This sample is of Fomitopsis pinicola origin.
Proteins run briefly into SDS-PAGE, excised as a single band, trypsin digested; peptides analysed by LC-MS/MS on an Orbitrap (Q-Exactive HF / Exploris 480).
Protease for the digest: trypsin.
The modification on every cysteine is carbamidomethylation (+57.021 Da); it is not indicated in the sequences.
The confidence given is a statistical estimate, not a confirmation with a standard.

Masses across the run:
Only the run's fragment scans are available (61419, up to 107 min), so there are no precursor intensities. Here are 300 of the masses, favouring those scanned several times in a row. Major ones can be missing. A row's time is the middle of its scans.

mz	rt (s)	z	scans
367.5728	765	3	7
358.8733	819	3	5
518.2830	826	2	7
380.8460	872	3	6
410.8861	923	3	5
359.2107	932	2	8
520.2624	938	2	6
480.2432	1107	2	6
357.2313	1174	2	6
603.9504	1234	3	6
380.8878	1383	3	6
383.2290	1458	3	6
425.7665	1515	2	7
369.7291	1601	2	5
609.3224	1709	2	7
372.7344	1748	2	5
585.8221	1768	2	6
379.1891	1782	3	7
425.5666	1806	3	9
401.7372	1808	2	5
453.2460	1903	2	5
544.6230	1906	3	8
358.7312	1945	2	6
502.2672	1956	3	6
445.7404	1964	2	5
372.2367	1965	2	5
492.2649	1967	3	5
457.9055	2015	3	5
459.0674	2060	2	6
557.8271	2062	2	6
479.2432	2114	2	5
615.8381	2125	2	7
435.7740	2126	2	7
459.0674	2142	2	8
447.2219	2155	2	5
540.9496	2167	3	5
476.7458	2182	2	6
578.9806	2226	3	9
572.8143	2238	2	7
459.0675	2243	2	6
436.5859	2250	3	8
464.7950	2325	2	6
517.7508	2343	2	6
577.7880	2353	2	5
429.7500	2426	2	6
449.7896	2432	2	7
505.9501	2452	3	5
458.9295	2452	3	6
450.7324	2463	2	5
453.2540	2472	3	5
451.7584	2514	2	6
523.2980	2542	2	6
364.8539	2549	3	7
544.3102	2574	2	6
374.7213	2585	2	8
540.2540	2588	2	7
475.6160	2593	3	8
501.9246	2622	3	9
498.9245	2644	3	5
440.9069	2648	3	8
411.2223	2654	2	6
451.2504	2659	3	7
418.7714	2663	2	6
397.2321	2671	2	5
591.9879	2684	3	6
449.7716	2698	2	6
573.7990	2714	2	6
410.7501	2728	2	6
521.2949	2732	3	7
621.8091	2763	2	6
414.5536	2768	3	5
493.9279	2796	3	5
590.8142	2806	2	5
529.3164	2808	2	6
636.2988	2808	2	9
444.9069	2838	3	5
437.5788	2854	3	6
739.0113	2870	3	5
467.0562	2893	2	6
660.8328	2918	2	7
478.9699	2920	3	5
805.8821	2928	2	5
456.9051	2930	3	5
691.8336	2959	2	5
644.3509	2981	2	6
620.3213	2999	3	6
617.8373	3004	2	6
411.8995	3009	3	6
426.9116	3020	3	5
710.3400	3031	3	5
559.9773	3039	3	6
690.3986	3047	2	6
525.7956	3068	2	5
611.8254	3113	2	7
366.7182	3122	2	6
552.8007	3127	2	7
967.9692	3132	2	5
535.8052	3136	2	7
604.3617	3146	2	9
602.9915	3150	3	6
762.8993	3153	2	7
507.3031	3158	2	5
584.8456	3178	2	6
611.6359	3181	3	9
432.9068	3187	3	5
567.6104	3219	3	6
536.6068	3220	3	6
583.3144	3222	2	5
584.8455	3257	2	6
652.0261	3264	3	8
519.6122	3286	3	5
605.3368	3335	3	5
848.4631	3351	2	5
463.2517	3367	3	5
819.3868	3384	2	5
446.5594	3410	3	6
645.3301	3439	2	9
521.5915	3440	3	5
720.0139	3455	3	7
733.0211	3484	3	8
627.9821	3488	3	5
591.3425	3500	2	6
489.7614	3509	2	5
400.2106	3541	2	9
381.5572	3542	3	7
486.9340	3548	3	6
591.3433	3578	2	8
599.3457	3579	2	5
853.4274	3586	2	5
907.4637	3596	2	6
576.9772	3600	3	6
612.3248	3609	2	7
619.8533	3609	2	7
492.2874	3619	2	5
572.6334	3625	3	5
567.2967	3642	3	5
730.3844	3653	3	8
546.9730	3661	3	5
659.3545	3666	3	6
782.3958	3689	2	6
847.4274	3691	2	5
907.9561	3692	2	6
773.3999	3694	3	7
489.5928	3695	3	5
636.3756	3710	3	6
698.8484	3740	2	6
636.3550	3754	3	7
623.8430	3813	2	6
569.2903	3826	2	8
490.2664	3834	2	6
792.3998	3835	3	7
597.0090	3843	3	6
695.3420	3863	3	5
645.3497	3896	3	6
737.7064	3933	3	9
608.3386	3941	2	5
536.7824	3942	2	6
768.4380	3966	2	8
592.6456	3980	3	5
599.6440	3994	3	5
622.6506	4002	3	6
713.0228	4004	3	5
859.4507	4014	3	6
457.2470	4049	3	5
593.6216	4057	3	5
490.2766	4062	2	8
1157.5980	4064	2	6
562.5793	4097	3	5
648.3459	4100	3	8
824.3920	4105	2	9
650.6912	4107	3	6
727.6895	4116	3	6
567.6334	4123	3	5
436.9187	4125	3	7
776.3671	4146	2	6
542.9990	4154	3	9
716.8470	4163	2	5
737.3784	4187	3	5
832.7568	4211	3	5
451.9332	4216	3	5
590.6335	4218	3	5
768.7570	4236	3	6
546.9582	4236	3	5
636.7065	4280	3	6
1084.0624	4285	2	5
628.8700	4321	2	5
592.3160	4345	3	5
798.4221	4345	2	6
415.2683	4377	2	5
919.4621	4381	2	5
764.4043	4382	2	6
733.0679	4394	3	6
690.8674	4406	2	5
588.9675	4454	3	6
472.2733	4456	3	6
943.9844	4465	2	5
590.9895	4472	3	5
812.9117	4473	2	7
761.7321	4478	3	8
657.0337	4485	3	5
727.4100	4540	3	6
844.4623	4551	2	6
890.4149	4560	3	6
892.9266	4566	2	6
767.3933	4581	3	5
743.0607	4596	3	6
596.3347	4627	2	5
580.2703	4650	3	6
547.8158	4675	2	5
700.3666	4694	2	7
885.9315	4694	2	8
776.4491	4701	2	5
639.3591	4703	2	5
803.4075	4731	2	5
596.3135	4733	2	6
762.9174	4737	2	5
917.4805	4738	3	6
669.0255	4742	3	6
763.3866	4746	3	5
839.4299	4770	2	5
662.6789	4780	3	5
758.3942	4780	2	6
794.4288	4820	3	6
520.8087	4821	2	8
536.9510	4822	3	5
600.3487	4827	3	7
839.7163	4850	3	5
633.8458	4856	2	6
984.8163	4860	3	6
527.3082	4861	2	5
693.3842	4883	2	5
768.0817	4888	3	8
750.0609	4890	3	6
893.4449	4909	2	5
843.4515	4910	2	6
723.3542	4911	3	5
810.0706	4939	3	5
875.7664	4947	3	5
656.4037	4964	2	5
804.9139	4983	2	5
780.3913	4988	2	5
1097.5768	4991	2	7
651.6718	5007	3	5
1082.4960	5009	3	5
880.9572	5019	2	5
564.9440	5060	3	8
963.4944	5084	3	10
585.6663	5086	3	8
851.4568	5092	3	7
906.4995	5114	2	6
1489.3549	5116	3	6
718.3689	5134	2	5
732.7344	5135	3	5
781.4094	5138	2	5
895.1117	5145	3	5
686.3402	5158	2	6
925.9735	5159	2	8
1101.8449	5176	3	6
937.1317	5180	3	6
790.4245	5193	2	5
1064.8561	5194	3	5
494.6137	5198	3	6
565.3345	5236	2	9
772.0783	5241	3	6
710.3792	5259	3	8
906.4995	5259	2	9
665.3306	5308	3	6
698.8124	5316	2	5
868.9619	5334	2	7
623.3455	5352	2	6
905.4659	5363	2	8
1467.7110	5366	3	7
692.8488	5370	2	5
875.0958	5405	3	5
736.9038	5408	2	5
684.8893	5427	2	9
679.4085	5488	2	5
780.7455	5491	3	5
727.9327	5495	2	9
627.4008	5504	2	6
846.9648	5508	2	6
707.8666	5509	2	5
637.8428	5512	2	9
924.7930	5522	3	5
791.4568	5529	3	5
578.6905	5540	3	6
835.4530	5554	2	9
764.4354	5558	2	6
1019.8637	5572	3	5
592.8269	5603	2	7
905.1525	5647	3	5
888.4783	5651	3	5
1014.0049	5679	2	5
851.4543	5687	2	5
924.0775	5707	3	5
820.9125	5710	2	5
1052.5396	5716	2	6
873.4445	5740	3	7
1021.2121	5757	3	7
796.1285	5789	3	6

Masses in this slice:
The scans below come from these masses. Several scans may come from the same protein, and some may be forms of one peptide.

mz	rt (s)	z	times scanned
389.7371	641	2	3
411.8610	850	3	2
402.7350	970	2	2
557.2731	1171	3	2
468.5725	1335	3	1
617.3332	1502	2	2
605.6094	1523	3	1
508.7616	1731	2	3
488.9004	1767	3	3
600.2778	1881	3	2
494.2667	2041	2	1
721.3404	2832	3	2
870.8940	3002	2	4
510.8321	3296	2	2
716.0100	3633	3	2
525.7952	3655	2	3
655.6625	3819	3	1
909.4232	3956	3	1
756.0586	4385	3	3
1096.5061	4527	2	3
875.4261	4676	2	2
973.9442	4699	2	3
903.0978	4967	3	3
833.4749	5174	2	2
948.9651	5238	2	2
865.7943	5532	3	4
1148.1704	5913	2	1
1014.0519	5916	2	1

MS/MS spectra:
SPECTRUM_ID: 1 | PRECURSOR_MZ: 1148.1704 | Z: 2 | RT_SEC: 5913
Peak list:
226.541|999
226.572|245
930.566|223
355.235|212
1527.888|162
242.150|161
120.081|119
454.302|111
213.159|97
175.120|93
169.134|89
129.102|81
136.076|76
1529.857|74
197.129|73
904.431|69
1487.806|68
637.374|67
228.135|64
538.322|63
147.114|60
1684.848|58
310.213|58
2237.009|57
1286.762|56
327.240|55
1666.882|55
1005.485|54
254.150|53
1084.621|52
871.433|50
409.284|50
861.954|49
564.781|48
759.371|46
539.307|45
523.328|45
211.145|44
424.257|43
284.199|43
Possible identities:
1. AAVLVISNPVNSTVPIVVEVFK [90%]
Ions assigned: y8+ = 930.57, b4+ = 355.24, y14+ = 1527.89, b3+ = 242.15, F immonium = 120.08, b5+ = 454.30, y1-H2O+ = 129.10, internal PIVVE = 538.32, y1+ = 147.11, internal VPI = 310.21, a4+ = 327.24, internal VPIV = 409.28, internal AVL = 284.20

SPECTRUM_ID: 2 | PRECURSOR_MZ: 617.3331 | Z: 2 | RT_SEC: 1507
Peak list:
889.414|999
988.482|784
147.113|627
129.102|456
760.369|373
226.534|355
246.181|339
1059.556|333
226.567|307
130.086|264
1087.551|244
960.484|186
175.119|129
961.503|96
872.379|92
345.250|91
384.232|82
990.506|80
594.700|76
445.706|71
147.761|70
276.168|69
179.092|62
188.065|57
Possible identities:
1. RVQFGGDEVVK [99%]
Ions assigned: b8+ = 889.41, b9+ = 988.48, y1+ = 147.11, y1-H2O+ = 129.10, b7+ = 760.37, y2+ = 246.18, a10+ = 1059.56, y1-NH3+ = 130.09, b10+ = 1087.55, y9-H2O+ = 960.48, y3+ = 345.25, b3+ = 384.23

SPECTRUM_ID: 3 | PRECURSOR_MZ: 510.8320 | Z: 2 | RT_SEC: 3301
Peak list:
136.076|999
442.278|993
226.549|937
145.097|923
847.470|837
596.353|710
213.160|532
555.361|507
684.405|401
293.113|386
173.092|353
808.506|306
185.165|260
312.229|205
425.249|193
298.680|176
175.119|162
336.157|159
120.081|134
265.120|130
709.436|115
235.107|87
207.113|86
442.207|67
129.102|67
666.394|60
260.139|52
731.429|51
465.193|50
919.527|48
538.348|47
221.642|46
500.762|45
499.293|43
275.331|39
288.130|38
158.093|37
Possible identities:
1. IVVIPAGVPR [99%]
Ions assigned: y6+ = 596.35, b2+ = 213.16, y8+ = 808.51, a2+ = 185.17, b3+ = 312.23, y6++ = 298.68, y1+ = 175.12, y7+ = 709.44, y1-NH3+ = 158.09

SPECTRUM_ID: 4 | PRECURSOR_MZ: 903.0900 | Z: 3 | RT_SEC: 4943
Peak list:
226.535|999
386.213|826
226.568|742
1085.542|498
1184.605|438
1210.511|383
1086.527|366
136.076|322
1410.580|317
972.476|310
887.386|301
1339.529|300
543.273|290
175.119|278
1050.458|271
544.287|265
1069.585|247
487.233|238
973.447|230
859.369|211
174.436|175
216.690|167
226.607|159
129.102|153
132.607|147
Possible identities:
1. DPFRGGDNILVLAECYNNDGTPNR [90%]
Ions assigned: y3+ = 386.21, b10+ = 1085.54, b11+ = 1184.61, y10+ = 1210.51, Y immonium = 136.08, y12+ = 1410.58, y8+ = 887.39, y11+ = 1339.53, b10++ = 543.27, y1+ = 175.12, y9+ = 1050.46, y5+ = 544.29, y17-NH3++ = 973.45, b8+ = 859.37

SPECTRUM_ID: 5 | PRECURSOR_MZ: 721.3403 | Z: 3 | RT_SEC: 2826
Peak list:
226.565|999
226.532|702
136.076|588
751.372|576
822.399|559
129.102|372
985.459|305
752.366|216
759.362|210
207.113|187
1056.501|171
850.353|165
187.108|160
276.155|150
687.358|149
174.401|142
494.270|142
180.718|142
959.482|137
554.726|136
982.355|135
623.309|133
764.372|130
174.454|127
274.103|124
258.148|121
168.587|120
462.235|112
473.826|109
Possible identities:
1. AKDGAGSATLSM(ox)AYAGAEFAEK [90%]
Ions assigned: Y immonium = 136.08, y7+ = 751.37, y8+ = 822.40, y1-H2O+ = 129.10, y9+ = 985.46, b9+ = 759.36, y10+ = 1056.50, y2+ = 276.16, y4+ = 494.27, b11+ = 959.48, y5+ = 623.31, y2-H2O+ = 258.15

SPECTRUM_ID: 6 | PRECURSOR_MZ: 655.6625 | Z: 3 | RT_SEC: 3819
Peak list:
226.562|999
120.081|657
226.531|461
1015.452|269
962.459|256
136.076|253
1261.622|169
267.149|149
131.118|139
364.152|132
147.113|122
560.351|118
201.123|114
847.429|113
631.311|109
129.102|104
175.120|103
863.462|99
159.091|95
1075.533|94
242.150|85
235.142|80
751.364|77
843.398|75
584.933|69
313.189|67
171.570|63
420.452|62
Possible identities:
1. IQAEYVWIDGDDGLRSK [99%]
Ions assigned: y9+ = 962.46, Y immonium = 136.08, y11+ = 1261.62, internal AEY = 364.15, y1+ = 147.11, y5+ = 560.35, y8+ = 847.43, y11++ = 631.31, y1-H2O+ = 129.10, W immonium = 159.09, y10+ = 1075.53, b2+ = 242.15, b3+ = 313.19

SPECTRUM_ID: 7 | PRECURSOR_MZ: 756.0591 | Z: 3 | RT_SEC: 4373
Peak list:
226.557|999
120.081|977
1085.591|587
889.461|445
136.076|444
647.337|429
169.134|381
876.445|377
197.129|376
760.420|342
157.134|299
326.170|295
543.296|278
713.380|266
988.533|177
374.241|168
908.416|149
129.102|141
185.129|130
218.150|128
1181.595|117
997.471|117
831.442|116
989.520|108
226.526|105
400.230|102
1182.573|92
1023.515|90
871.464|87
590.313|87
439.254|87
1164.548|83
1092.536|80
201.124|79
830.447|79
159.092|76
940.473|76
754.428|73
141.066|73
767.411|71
Possible identities:
1. AIGKDIDYFSAPVELGTDGVAK [99%]
Ions assigned: F immonium = 120.08, y11+ = 1085.59, y9+ = 889.46, Y immonium = 136.08, y7+ = 647.34, internal PV-CO = 169.13, b8+ = 876.45, internal PV = 197.13, y8+ = 760.42, a2+ = 157.13, internal PVE = 326.17, y11++ = 543.30, b7+ = 713.38, y10+ = 988.53, y4+ = 374.24, y1-H2O+ = 129.10, b2+ = 185.13, y2+ = 218.15, b11+ = 1181.60, b9+ = 1023.52, y6+ = 590.31, internal PVEL = 439.25, b11-NH3+ = 1164.55, b10-H2O+ = 1092.54, y2-NH3+ = 201.12

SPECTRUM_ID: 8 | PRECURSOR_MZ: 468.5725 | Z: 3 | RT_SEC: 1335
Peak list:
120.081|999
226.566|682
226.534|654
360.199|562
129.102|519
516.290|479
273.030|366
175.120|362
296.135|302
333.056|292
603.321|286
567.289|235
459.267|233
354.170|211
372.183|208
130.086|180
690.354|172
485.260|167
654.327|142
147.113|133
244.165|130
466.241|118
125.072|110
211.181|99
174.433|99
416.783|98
Possible identities:
1. TGHIGTFSSGVANR [99%]
Ions assigned: F immonium = 120.08, y3+ = 360.20, y5+ = 516.29, y1+ = 175.12, b3+ = 296.14, y6+ = 603.32, b6+ = 567.29, y4+ = 459.27, y7+ = 690.35, b5+ = 466.24

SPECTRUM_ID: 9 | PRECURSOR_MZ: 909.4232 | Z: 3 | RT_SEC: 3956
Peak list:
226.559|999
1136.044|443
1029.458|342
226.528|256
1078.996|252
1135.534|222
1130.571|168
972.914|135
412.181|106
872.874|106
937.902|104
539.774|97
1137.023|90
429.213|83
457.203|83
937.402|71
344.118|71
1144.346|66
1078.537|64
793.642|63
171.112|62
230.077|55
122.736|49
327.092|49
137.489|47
Possible identities:
1. GGDNILVLAECYNNDGTPNRTNYR [90%]
Ions assigned: y19++ M+1 = 1136.04, y17++ = 1029.46, y18++ = 1079.00, y19++ = 1135.53, y16++ = 972.91, y14++ = 872.87, y15++ M+1 = 937.90, y9++ = 539.77, b5+ = 457.20, y15++ = 937.40, b4+ = 344.12, y9+ = 1078.54, b3+ = 230.08, b4-NH3+ = 327.09

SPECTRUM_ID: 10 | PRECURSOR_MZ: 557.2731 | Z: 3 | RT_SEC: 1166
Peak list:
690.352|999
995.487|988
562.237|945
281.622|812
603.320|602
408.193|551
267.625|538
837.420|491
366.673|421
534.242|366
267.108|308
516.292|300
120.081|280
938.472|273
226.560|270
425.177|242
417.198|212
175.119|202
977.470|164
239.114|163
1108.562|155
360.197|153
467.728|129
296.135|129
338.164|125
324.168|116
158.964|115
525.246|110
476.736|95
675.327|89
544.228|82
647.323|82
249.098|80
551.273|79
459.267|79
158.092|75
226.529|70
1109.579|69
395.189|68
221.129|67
Compared with scan 8, this peptide measures about 266.10 Da heavier. The peaks in common include that scan's y1+, y3+, y4+, y5+, y6+ and y7+. Shifted by that mass: that scan's b3+ to 562.24 (b5+ here).
Possible identities:
1. HETGHIGTFSSGVANR [99%]
Ions assigned: y7+ = 690.35, y10+ = 995.49, b5+ = 562.24, b5++ = 281.62, y6+ = 603.32, b8-H2O++ = 408.19, y8+ = 837.42, b7++ = 366.67, b10++ = 534.24, b2+ = 267.11, y5+ = 516.29, F immonium = 120.08, y9+ = 938.47, b4+ = 425.18, b8++ = 417.20, y1+ = 175.12, y10-H2O+ = 977.47, a2+ = 239.11, y3+ = 360.20, internal TGH = 296.14, b6++ = 338.16, b10-H2O++ = 525.25, b6+ = 675.33, b5-H2O+ = 544.23, a6+ = 647.32, b2-H2O+ = 249.10, p-H2O+++ = 551.27, y4+ = 459.27, y1-NH3+ = 158.09

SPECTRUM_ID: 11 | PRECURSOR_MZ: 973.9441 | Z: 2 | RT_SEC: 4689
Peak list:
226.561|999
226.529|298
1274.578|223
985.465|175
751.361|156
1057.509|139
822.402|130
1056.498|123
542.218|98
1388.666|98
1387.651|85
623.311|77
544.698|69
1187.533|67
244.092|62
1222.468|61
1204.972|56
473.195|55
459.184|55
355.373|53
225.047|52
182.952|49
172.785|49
Relative to scan 5, the neutral mass is about 215.13 Da lighter. Recurring here: scan 5's y5+, y7+, y8+, y9+ and y10+.
Possible identities:
1. DGAGSATLSMAYAGAEFAEK [99%]
Ions assigned: y12+ = 1274.58, y9+ = 985.47, y7+ = 751.36, y10+ M+1 = 1057.51, y8+ = 822.40, y10+ = 1056.50, b7-H2O+ = 542.22, y13+ M+1 = 1388.67, y13+ = 1387.65, y5+ = 623.31, y11+ = 1187.53, b3+ = 244.09, b6+ = 459.18

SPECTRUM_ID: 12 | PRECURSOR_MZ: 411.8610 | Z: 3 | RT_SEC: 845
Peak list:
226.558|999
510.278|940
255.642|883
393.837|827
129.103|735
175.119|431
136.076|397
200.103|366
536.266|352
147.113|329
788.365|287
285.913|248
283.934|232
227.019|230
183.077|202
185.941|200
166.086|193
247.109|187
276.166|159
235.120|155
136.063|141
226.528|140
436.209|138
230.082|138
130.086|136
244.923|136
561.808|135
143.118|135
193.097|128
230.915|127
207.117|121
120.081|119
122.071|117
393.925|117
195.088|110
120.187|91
Possible identities:
1. AQVM(ox)YDPHTR [99%]
Ions assigned: y4+ = 510.28, y4++ = 255.64, y1+ = 175.12, Y immonium = 136.08, b2+ = 200.10, y6+ = 788.37, b2-NH3+ = 183.08, y2+ = 276.17, y3++ = 207.12

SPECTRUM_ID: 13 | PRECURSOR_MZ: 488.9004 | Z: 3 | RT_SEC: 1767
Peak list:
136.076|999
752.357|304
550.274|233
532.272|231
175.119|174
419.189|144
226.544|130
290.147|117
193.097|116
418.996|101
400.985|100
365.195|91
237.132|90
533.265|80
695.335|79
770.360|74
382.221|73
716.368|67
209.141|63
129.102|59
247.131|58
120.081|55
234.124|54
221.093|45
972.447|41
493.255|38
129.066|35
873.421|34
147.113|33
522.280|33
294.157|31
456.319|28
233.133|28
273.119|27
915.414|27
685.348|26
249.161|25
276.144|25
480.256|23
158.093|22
Possible identities:
1. HVGAQGYGYLEDR [99%]
Ions assigned: Y immonium = 136.08, y6+ = 752.36, b6+ = 550.27, y4+ = 532.27, y1+ = 175.12, y3+ = 419.19, y2+ = 290.15, internal GY-CO = 193.10, b4+ = 365.20, b2+ = 237.13, y5+ = 695.34, b8+ = 770.36, a2+ = 209.14, b5++ = 247.13, internal GY = 221.09, y8+ = 972.45, b5+ = 493.26, internal GA = 129.07, a6+ = 522.28, b3+ = 294.16, y2-NH3+ = 273.12, y7+ = 915.41, b3-H2O+ = 276.14, y1-NH3+ = 158.09

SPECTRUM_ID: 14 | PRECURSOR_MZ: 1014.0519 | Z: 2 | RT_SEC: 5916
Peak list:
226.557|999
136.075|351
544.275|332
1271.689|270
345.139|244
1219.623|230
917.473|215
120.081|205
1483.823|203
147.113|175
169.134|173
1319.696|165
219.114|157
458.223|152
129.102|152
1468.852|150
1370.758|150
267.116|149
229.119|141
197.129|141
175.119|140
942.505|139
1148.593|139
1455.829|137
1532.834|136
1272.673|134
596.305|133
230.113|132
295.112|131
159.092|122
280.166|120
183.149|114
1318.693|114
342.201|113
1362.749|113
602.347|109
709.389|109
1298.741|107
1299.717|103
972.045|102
Possible identities:
1. (ac)-AYRPDLLAPFLALPQGDK [90%]
Ions assigned: Y immonium = 136.08, y5+ = 544.28, F immonium = 120.08, b13+ = 1483.82, y1+ = 147.11, y1-H2O+ = 129.10, b12+ = 1370.76, b8+ = 942.51, internal DLL = 342.20, b11+ = 1299.72

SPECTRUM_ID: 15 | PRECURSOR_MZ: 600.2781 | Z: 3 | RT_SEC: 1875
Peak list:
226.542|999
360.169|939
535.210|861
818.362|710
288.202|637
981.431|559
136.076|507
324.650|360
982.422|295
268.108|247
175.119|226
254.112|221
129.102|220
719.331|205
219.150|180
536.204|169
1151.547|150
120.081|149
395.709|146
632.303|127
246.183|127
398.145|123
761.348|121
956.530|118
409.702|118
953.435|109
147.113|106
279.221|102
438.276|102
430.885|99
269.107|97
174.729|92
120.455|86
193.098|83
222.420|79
Possible identities:
1. HMEHIAVYGEDNDLR [99%]
Ions assigned: b6++ = 360.17, b4+ = 535.21, y7+ = 818.36, y2+ = 288.20, y8+ = 981.43, Y immonium = 136.08, b5++ = 324.65, b4++ = 268.11, y1+ = 175.12, b6+ = 719.33, y10+ = 1151.55, y5+ = 632.30, b3+ = 398.15, y6+ = 761.35, b7++ = 409.70, b2+ = 269.11

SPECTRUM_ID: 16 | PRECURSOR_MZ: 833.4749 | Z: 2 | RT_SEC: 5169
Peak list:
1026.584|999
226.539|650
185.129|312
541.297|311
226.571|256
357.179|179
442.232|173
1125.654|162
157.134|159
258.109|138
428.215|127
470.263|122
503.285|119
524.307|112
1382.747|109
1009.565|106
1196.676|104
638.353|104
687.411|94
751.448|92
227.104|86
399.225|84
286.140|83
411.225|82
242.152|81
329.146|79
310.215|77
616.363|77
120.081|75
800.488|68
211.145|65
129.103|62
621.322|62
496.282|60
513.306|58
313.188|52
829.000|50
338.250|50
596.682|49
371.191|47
Possible identities:
1. ALVDAAVPELALNIEK [99%]
Ions assigned: y9+ = 1026.58, b2+ = 185.13, b6+ = 541.30, internal NIE = 357.18, y10+ = 1125.65, a2+ = 157.13, internal DAA = 258.11, b5+ = 470.26, y4+ = 503.29, internal PELAL = 524.31, y13+ = 1382.75, y9-NH3+ = 1009.57, y11+ = 1196.68, internal PELALN = 638.35, y6+ = 687.41, internal PE = 227.10, b4+ = 399.23, internal VDA = 286.14, internal PELA = 411.23, internal AAV = 242.15, y5+ = 616.36, y7+ = 800.49, y1-H2O+ = 129.10, a6+ = 513.31

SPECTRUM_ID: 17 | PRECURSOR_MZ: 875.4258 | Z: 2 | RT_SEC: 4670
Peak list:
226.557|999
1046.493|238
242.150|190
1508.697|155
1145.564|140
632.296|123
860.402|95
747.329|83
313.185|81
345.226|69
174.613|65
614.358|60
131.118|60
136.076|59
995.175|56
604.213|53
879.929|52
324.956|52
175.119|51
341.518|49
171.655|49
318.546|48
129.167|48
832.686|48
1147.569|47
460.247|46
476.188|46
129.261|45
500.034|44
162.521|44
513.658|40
Against scan 6, the neutral mass is about 215.13 Da lighter. Shared peaks include scan 6's b2+ and b3+. Shifted by that mass: that scan's y5+ to 345.23 (y3+ here), y8+ to 632.30 (y6+ here), y9+ to 747.33 (y7+ here), y10+ to 860.40 (y8+ here), y11+ to 1046.49 (y9+ here).
Possible identities:
1. IQAEYVWIDGDDGLR [99%]
Ions assigned: y9+ = 1046.49, b2+ = 242.15, y13+ = 1508.70, y10+ = 1145.56, y6+ = 632.30, y8+ = 860.40, y7+ = 747.33, b3+ = 313.19, y3+ = 345.23, Y immonium = 136.08, y1+ = 175.12, y4+ = 460.25

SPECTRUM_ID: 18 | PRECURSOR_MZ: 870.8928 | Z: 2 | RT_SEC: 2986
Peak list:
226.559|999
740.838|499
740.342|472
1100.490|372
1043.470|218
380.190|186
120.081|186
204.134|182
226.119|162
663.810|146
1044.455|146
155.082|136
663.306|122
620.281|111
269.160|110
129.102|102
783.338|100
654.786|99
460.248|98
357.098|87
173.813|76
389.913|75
Possible identities:
1. GGFPGPQGPYYCGAGAGK [90%]
Ions assigned: y15++ M+1 = 740.84, y15++ = 740.34, y11+ = 1100.49, y10+ = 1043.47, internal PGPQ = 380.19, F immonium = 120.08, y2+ = 204.13, internal PQ = 226.12, y13++ M+1 = 663.81, internal PG = 155.08, y13++ = 663.31, y7+ = 620.28, y1-H2O+ = 129.10, y8+ = 783.34, y13-NH3++ = 654.79, y6+ = 460.25

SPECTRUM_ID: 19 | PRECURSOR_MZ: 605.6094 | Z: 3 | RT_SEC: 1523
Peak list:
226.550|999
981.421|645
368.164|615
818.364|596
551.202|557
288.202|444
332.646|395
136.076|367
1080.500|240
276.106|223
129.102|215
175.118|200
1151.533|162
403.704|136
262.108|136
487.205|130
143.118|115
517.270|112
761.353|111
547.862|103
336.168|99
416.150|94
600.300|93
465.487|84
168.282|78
Against scan 15, this peptide measures about 15.99 Da heavier. Recurring here: that scan's y1+, y2+, y6+, y7+, y8+ and y10+. Shifted by that mass, divided by the ion's charge: scan 15's b4+ to 551.20, b4++ to 276.11, b5++ to 332.65, b6++ to 368.16.
Possible identities:
1. HM(ox)EHIAVYGEDNDLR [99%]
Ions assigned: y8+ = 981.42, b6++ = 368.16, y7+ = 818.36, b4+ = 551.20, y2+ = 288.20, b5++ = 332.65, Y immonium = 136.08, y9+ = 1080.50, b4++ = 276.11, y1+ = 175.12, y10+ = 1151.53, b4-CH4SO+ = 487.21, y4+ = 517.27, y6+ = 761.35

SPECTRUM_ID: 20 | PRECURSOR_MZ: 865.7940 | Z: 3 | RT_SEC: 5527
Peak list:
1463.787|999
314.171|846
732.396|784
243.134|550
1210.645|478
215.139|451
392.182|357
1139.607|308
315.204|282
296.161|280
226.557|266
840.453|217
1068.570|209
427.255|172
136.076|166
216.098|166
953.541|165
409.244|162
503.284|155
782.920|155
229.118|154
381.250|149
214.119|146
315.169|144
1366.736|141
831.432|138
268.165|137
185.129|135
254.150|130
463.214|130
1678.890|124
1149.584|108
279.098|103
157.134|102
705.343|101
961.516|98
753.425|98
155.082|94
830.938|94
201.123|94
Possible identities:
1. ELALYDIVNTPGVAADLSHISTPAK [50%]
2. ELALYDIVNTPGVAADISHISTPAK [50%]
The sequence fits with Ile and with Leu.
Ions assigned, taking the likeliest candidate: y15+ = 1463.79, b3+ = 314.17, y15++ = 732.40, b2+ = 243.13, y12+ = 1210.65, a2+ = 215.14, internal LYD = 392.18, y11+ = 1139.61, y3+ = 315.20, b3-H2O+ = 296.16, y8+ = 840.45, y10+ = 1068.57, b4+ = 427.26, Y immonium = 136.08, internal NT = 216.10, y9+ = 953.54, b4-H2O+ = 409.24, y5+ = 503.28, y16++ = 782.92, internal DI = 229.12, internal VN = 214.12, internal VNT = 315.17, y14+ = 1366.74, y17-NH3++ = 831.43, internal LA = 185.13, internal PGV = 254.15, y17+ = 1678.89, internal YD = 279.10, internal LA-CO = 157.13, b6+ = 705.34, y7+ = 753.43, internal PG = 155.08, y17-H2O++ = 830.94, y2-NH3+ = 201.12

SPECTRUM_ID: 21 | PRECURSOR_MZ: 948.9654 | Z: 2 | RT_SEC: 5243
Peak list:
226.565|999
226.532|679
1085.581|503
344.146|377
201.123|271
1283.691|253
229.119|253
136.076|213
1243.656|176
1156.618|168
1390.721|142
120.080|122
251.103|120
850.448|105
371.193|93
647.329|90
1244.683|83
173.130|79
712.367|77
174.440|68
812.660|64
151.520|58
Relative to scan 7, this peptide measures about 369.24 Da lighter. Shared peaks include scan 7's y7+ and y11+. Shifted by that mass: scan 7's b7+ to 344.15 (b3+ here).
Possible identities:
1. DIDYFSAPVELGTDGVAK [90%]
Ions assigned: y11+ = 1085.58, b3+ = 344.15, a2+ = 201.12, b2+ = 229.12, Y immonium = 136.08, y13+ = 1243.66, y12+ = 1156.62, y14+ = 1390.72, F immonium = 120.08, y7+ = 647.33

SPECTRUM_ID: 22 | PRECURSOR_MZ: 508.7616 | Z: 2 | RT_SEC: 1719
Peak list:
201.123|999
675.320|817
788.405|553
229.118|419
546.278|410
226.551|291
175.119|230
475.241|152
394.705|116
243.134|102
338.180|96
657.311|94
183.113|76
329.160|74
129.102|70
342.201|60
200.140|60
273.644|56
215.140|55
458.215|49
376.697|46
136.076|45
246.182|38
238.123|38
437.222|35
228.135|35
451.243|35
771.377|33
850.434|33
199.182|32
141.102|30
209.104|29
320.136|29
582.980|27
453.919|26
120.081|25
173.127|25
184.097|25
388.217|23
Possible identities:
1. DLIEAHYR [99%]
Ions assigned: a2+ = 201.12, y5+ = 675.32, y6+ = 788.41, b2+ = 229.12, y4+ = 546.28, y1+ = 175.12, y3+ = 475.24, y6++ = 394.71, internal IE = 243.13, y2+ = 338.18, y5-H2O+ = 657.31, y5-H2O++ = 329.16, b3+ = 342.20, y4++ = 273.64, internal IE-CO = 215.14, y3-NH3+ = 458.22, Y immonium = 136.08, y7++ = 451.24, y6-NH3+ = 771.38, internal AH = 209.10

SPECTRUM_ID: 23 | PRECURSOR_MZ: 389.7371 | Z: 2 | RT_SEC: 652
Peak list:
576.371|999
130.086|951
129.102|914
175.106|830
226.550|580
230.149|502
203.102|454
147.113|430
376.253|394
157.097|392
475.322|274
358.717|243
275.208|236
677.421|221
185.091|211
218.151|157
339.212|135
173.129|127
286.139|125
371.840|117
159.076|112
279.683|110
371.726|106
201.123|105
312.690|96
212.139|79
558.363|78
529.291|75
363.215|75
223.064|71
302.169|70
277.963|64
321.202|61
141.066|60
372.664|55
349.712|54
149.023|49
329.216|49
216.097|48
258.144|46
Possible identities:
1. TTTVTKK [95%]
Ions assigned: y5+ = 576.37, y1-NH3+ = 130.09, y1-H2O+ = 129.10, a2+ = 175.11, internal TK = 230.15, b2+ = 203.10, y1+ = 147.11, y3+ = 376.25, y4+ = 475.32, y2+ = 275.21, y6+ = 677.42, b2-H2O+ = 185.09, y6++ = 339.21, internal TV-CO = 173.13, b3-H2O+ = 286.14, y5-H2O++ = 279.68, internal TV = 201.12, internal TK-H2O = 212.14, y5-H2O+ = 558.36, internal TTV = 302.17, internal VTK = 329.22

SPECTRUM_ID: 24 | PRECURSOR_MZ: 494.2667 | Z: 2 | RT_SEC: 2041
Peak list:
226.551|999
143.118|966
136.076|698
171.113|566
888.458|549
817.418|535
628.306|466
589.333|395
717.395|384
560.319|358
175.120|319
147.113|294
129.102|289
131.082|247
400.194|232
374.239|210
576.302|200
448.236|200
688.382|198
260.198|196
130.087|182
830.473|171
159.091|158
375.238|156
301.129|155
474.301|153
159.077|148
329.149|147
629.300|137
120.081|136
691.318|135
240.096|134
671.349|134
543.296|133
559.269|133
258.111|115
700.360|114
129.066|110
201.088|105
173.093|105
Possible identities:
1. VAEQWNIK [99%]
Ions assigned: a2+ = 143.12, b2+ = 171.11, y7+ = 888.46, y6+ = 817.42, y4+ = 560.32, y1+ = 147.11, y1-H2O+ = 129.10, y3+ = 374.24, y5+ = 688.38, y2+ = 260.20, y1-NH3+ = 130.09, W immonium = 159.09, internal WN = 301.13, internal EQ-H2O = 240.10, y5-NH3+ = 671.35, y4-NH3+ = 543.30, internal EQ = 258.11, internal AE = 201.09, internal AE-CO = 173.09
Likely interfering peptide: SALQDVVTR/2 at m/z 494.78, with b2+ = 159.08, y1+ = 175.12, y3+ = 375.24, y4+ = 474.30, y5+ = 589.33, y7+ = 830.47

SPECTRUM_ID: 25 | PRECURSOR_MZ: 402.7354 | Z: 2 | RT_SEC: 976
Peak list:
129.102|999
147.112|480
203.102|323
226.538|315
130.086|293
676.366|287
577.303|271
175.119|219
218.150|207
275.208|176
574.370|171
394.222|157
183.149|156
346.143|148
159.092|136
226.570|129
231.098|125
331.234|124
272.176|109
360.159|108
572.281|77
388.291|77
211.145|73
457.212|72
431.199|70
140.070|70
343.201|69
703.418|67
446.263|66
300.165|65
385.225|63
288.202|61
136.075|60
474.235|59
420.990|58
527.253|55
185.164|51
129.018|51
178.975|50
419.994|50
Possible identities:
1. KVMDLAK [99%]
Ions assigned: y1-H2O+ = 129.10, y1+ = 147.11, y1-NH3+ = 130.09, y6+ = 676.37, y5+ = 577.30, y2+ = 218.15, p-NH3++ = 394.22, internal VMD = 346.14, y3+ = 331.23, internal MDL = 360.16, b2-NH3+ = 211.15, b4-NH3+ = 457.21, y4+ = 446.26, b4+ = 474.24

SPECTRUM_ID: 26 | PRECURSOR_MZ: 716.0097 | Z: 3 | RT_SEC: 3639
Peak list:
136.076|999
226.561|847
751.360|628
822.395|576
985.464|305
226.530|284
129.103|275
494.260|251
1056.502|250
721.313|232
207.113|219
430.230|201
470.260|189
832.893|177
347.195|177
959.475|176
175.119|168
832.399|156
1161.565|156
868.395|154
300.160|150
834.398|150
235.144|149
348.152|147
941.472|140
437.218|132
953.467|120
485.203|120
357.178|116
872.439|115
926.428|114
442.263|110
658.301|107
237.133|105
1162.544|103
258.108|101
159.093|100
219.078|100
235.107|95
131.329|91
Against scan 5, this peptide measures about 15.99 Da lighter. Shared peaks include that scan's b11+, y4+, y7+, y8+, y9+ and y10+.
Possible identities:
1. AKDGAGSATLSMAYAGAEFAEK [90%]
Ions assigned: Y immonium = 136.08, y7+ = 751.36, y8+ = 822.40, y9+ = 985.46, y1-H2O+ = 129.10, y4+ = 494.26, y10+ = 1056.50, internal AY-CO = 207.11, y3+ = 347.20, b11+ = 959.48, b13+ = 1161.57, internal AEF = 348.15, b11-H2O+ = 941.47, b10+ = 872.44, internal GAE = 258.11, internal SM = 219.08, internal AY = 235.11

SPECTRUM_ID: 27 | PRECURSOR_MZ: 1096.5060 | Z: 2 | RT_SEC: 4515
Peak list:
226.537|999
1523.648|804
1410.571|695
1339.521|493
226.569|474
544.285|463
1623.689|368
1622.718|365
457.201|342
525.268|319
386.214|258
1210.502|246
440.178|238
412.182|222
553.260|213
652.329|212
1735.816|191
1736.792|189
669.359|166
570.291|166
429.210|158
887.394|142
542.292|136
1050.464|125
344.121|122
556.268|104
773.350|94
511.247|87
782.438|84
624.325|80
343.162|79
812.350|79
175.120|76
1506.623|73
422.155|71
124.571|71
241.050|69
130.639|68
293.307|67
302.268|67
Compared with scan 4, this peptide measures about 515.25 Da lighter. Recurring here: scan 4's y1+, y3+, y5+, y8+, y9+, y10+, y11+ and y12+. Moved by the same mass: scan 4's b8+ to 344.12 (b4+ here), b10+ to 570.29 (b6+ here), b11+ to 669.36 (b7+ here).
Possible identities:
1. GGDNILVLAECYNNDGTPNR [99%]
Ions assigned: y13+ = 1523.65, y12+ = 1410.57, y11+ = 1339.52, y5+ = 544.29, y14+ = 1622.72, b5+ = 457.20, y3+ = 386.21, y10+ = 1210.50, b5-NH3+ = 440.18, b6-NH3+ = 553.26, b7-NH3+ = 652.33, y15+ = 1735.82, b7+ = 669.36, b6+ = 570.29, a5+ = 429.21, y8+ = 887.39, a6+ = 542.29, y9+ = 1050.46, b4+ = 344.12, y7+ = 773.35, b8+ = 782.44, internal DNI = 343.16, y1+ = 175.12, y13-NH3+ = 1506.62

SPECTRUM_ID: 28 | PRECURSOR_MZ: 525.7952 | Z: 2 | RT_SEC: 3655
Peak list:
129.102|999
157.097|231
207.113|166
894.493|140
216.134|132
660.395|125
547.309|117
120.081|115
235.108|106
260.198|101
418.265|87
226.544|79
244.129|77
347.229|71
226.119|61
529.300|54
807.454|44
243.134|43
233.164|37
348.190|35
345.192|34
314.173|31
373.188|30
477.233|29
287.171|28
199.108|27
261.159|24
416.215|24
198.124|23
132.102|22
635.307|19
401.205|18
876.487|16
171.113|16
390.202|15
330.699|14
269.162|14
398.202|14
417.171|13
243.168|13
Possible identities:
1. GVSFIEASKL [99%]
Ions assigned: a2+ = 129.10, b2+ = 157.10, internal SF-CO = 207.11, y8+ = 894.49, a3+ = 216.13, y6+ = 660.40, y5+ = 547.31, F immonium = 120.08, internal SF = 235.11, y2+ = 260.20, y4+ = 418.27, b3+ = 244.13, y3+ = 347.23, b3-H2O+ = 226.12, y5-H2O+ = 529.30, y7+ = 807.45, internal IE = 243.13, internal FI-CO = 233.16, internal SFI = 348.19, internal IEA = 314.17, b4-H2O+ = 373.19, internal SFIE = 477.23, internal ASK = 287.17, internal FI = 261.16, internal EASK = 416.22, y1+ = 132.10, internal IEAS = 401.21, y8-H2O+ = 876.49, internal FIE = 390.20, y6++ = 330.70, internal ASK-H2O = 269.16, y2-NH3+ = 243.17

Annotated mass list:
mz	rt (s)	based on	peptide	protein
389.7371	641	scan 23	TTTVTKK	Glutamine synthetase (S8G067)
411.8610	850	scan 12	AQVM(ox)YDPHTR	RRM domain-containing protein (S8E339)
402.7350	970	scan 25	KVMDLAK	Glutamine synthetase (S8G067)
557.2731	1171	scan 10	HETGHIGTFSSGVANR	Glutamine synthetase (S8G067)
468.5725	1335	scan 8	TGHIGTFSSGVANR	Glutamine synthetase (S8G067)
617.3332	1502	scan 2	RVQFGGDEVVK	Malate dehydrogenase (S8FKK1)
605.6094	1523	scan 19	HM(ox)EHIAVYGEDNDLR	Glutamine synthetase (S8G067)
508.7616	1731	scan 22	DLIEAHYR	Glutamine synthetase (S8G067)
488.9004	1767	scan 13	HVGAQGYGYLEDR	Glutamine synthetase (S8G067)
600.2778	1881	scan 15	HMEHIAVYGEDNDLR	Glutamine synthetase (S8G067)
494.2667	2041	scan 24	VAEQWNIK	Glutamine synthetase (S8G067)
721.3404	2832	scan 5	AKDGAGSATLSM(ox)AYAGAEFAEK	Malate dehydrogenase (S8FKK1)
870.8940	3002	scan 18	GGFPGPQGPYYCGAGAGK	Glutamine synthetase (S8G067)
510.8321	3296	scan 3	IVVIPAGVPR	Malate dehydrogenase (S8FKK1)
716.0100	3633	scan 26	AKDGAGSATLSMAYAGAEFAEK	Malate dehydrogenase (S8FKK1)
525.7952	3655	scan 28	GVSFIEASKL	Malate dehydrogenase (S8FKK1)
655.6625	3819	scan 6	IQAEYVWIDGDDGLRSK	Glutamine synthetase (S8G067)
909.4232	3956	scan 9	GGDNILVLAECYNNDGTPNRTNYR	Glutamine synthetase (S8G067)
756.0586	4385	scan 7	AIGKDIDYFSAPVELGTDGVAK	Malate dehydrogenase (S8FKK1)
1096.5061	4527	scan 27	GGDNILVLAECYNNDGTPNR	Glutamine synthetase (S8G067)
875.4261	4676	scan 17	IQAEYVWIDGDDGLR	Glutamine synthetase (S8G067)
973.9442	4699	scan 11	DGAGSATLSMAYAGAEFAEK	Malate dehydrogenase (S8FKK1)
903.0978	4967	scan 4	DPFRGGDNILVLAECYNNDGTPNR	Glutamine synthetase (S8G067)
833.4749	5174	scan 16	ALVDAAVPELALNIEK	Malate dehydrogenase (S8FKK1)
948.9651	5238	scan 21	DIDYFSAPVELGTDGVAK	Malate dehydrogenase (S8FKK1)
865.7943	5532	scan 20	ELALYDIVNTPGVAADLSHISTPAK (I or L uncertain)	Malate dehydrogenase (S8FKK1)
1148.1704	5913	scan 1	AAVLVISNPVNSTVPIVVEVFK	Malate dehydrogenase (S8FKK1)
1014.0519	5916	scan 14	(ac)-AYRPDLLAPFLALPQGDK	Glutamine synthetase (S8G067)

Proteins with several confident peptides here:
- Scans 1, 2, 3, 5, 7, 11, 16, 20, 21, 26 and 28: 10 peptides of Malate dehydrogenase (FOMPIDRAFT_1024432, S8FKK1, Fomitopsis schrenkii). These scans cover residues 30-54, 74-83, 106-127, 204-236, 268-289 and 302-327 of its 327 residues.
- Scans 4, 6, 8, 9, 10, 13, 14, 15, 17, 18, 19, 22, 23, 24, 25 and 27: 15 peptides of Glutamine synthetase (FOMPIDRAFT_1022323, S8G067, Fomitopsis schrenkii). These scans cover residues 2-43, 80-107, 112-118, 145-162, 167-174, 221-228, 274-288, 293-308 and 317-329 of its 353 residues.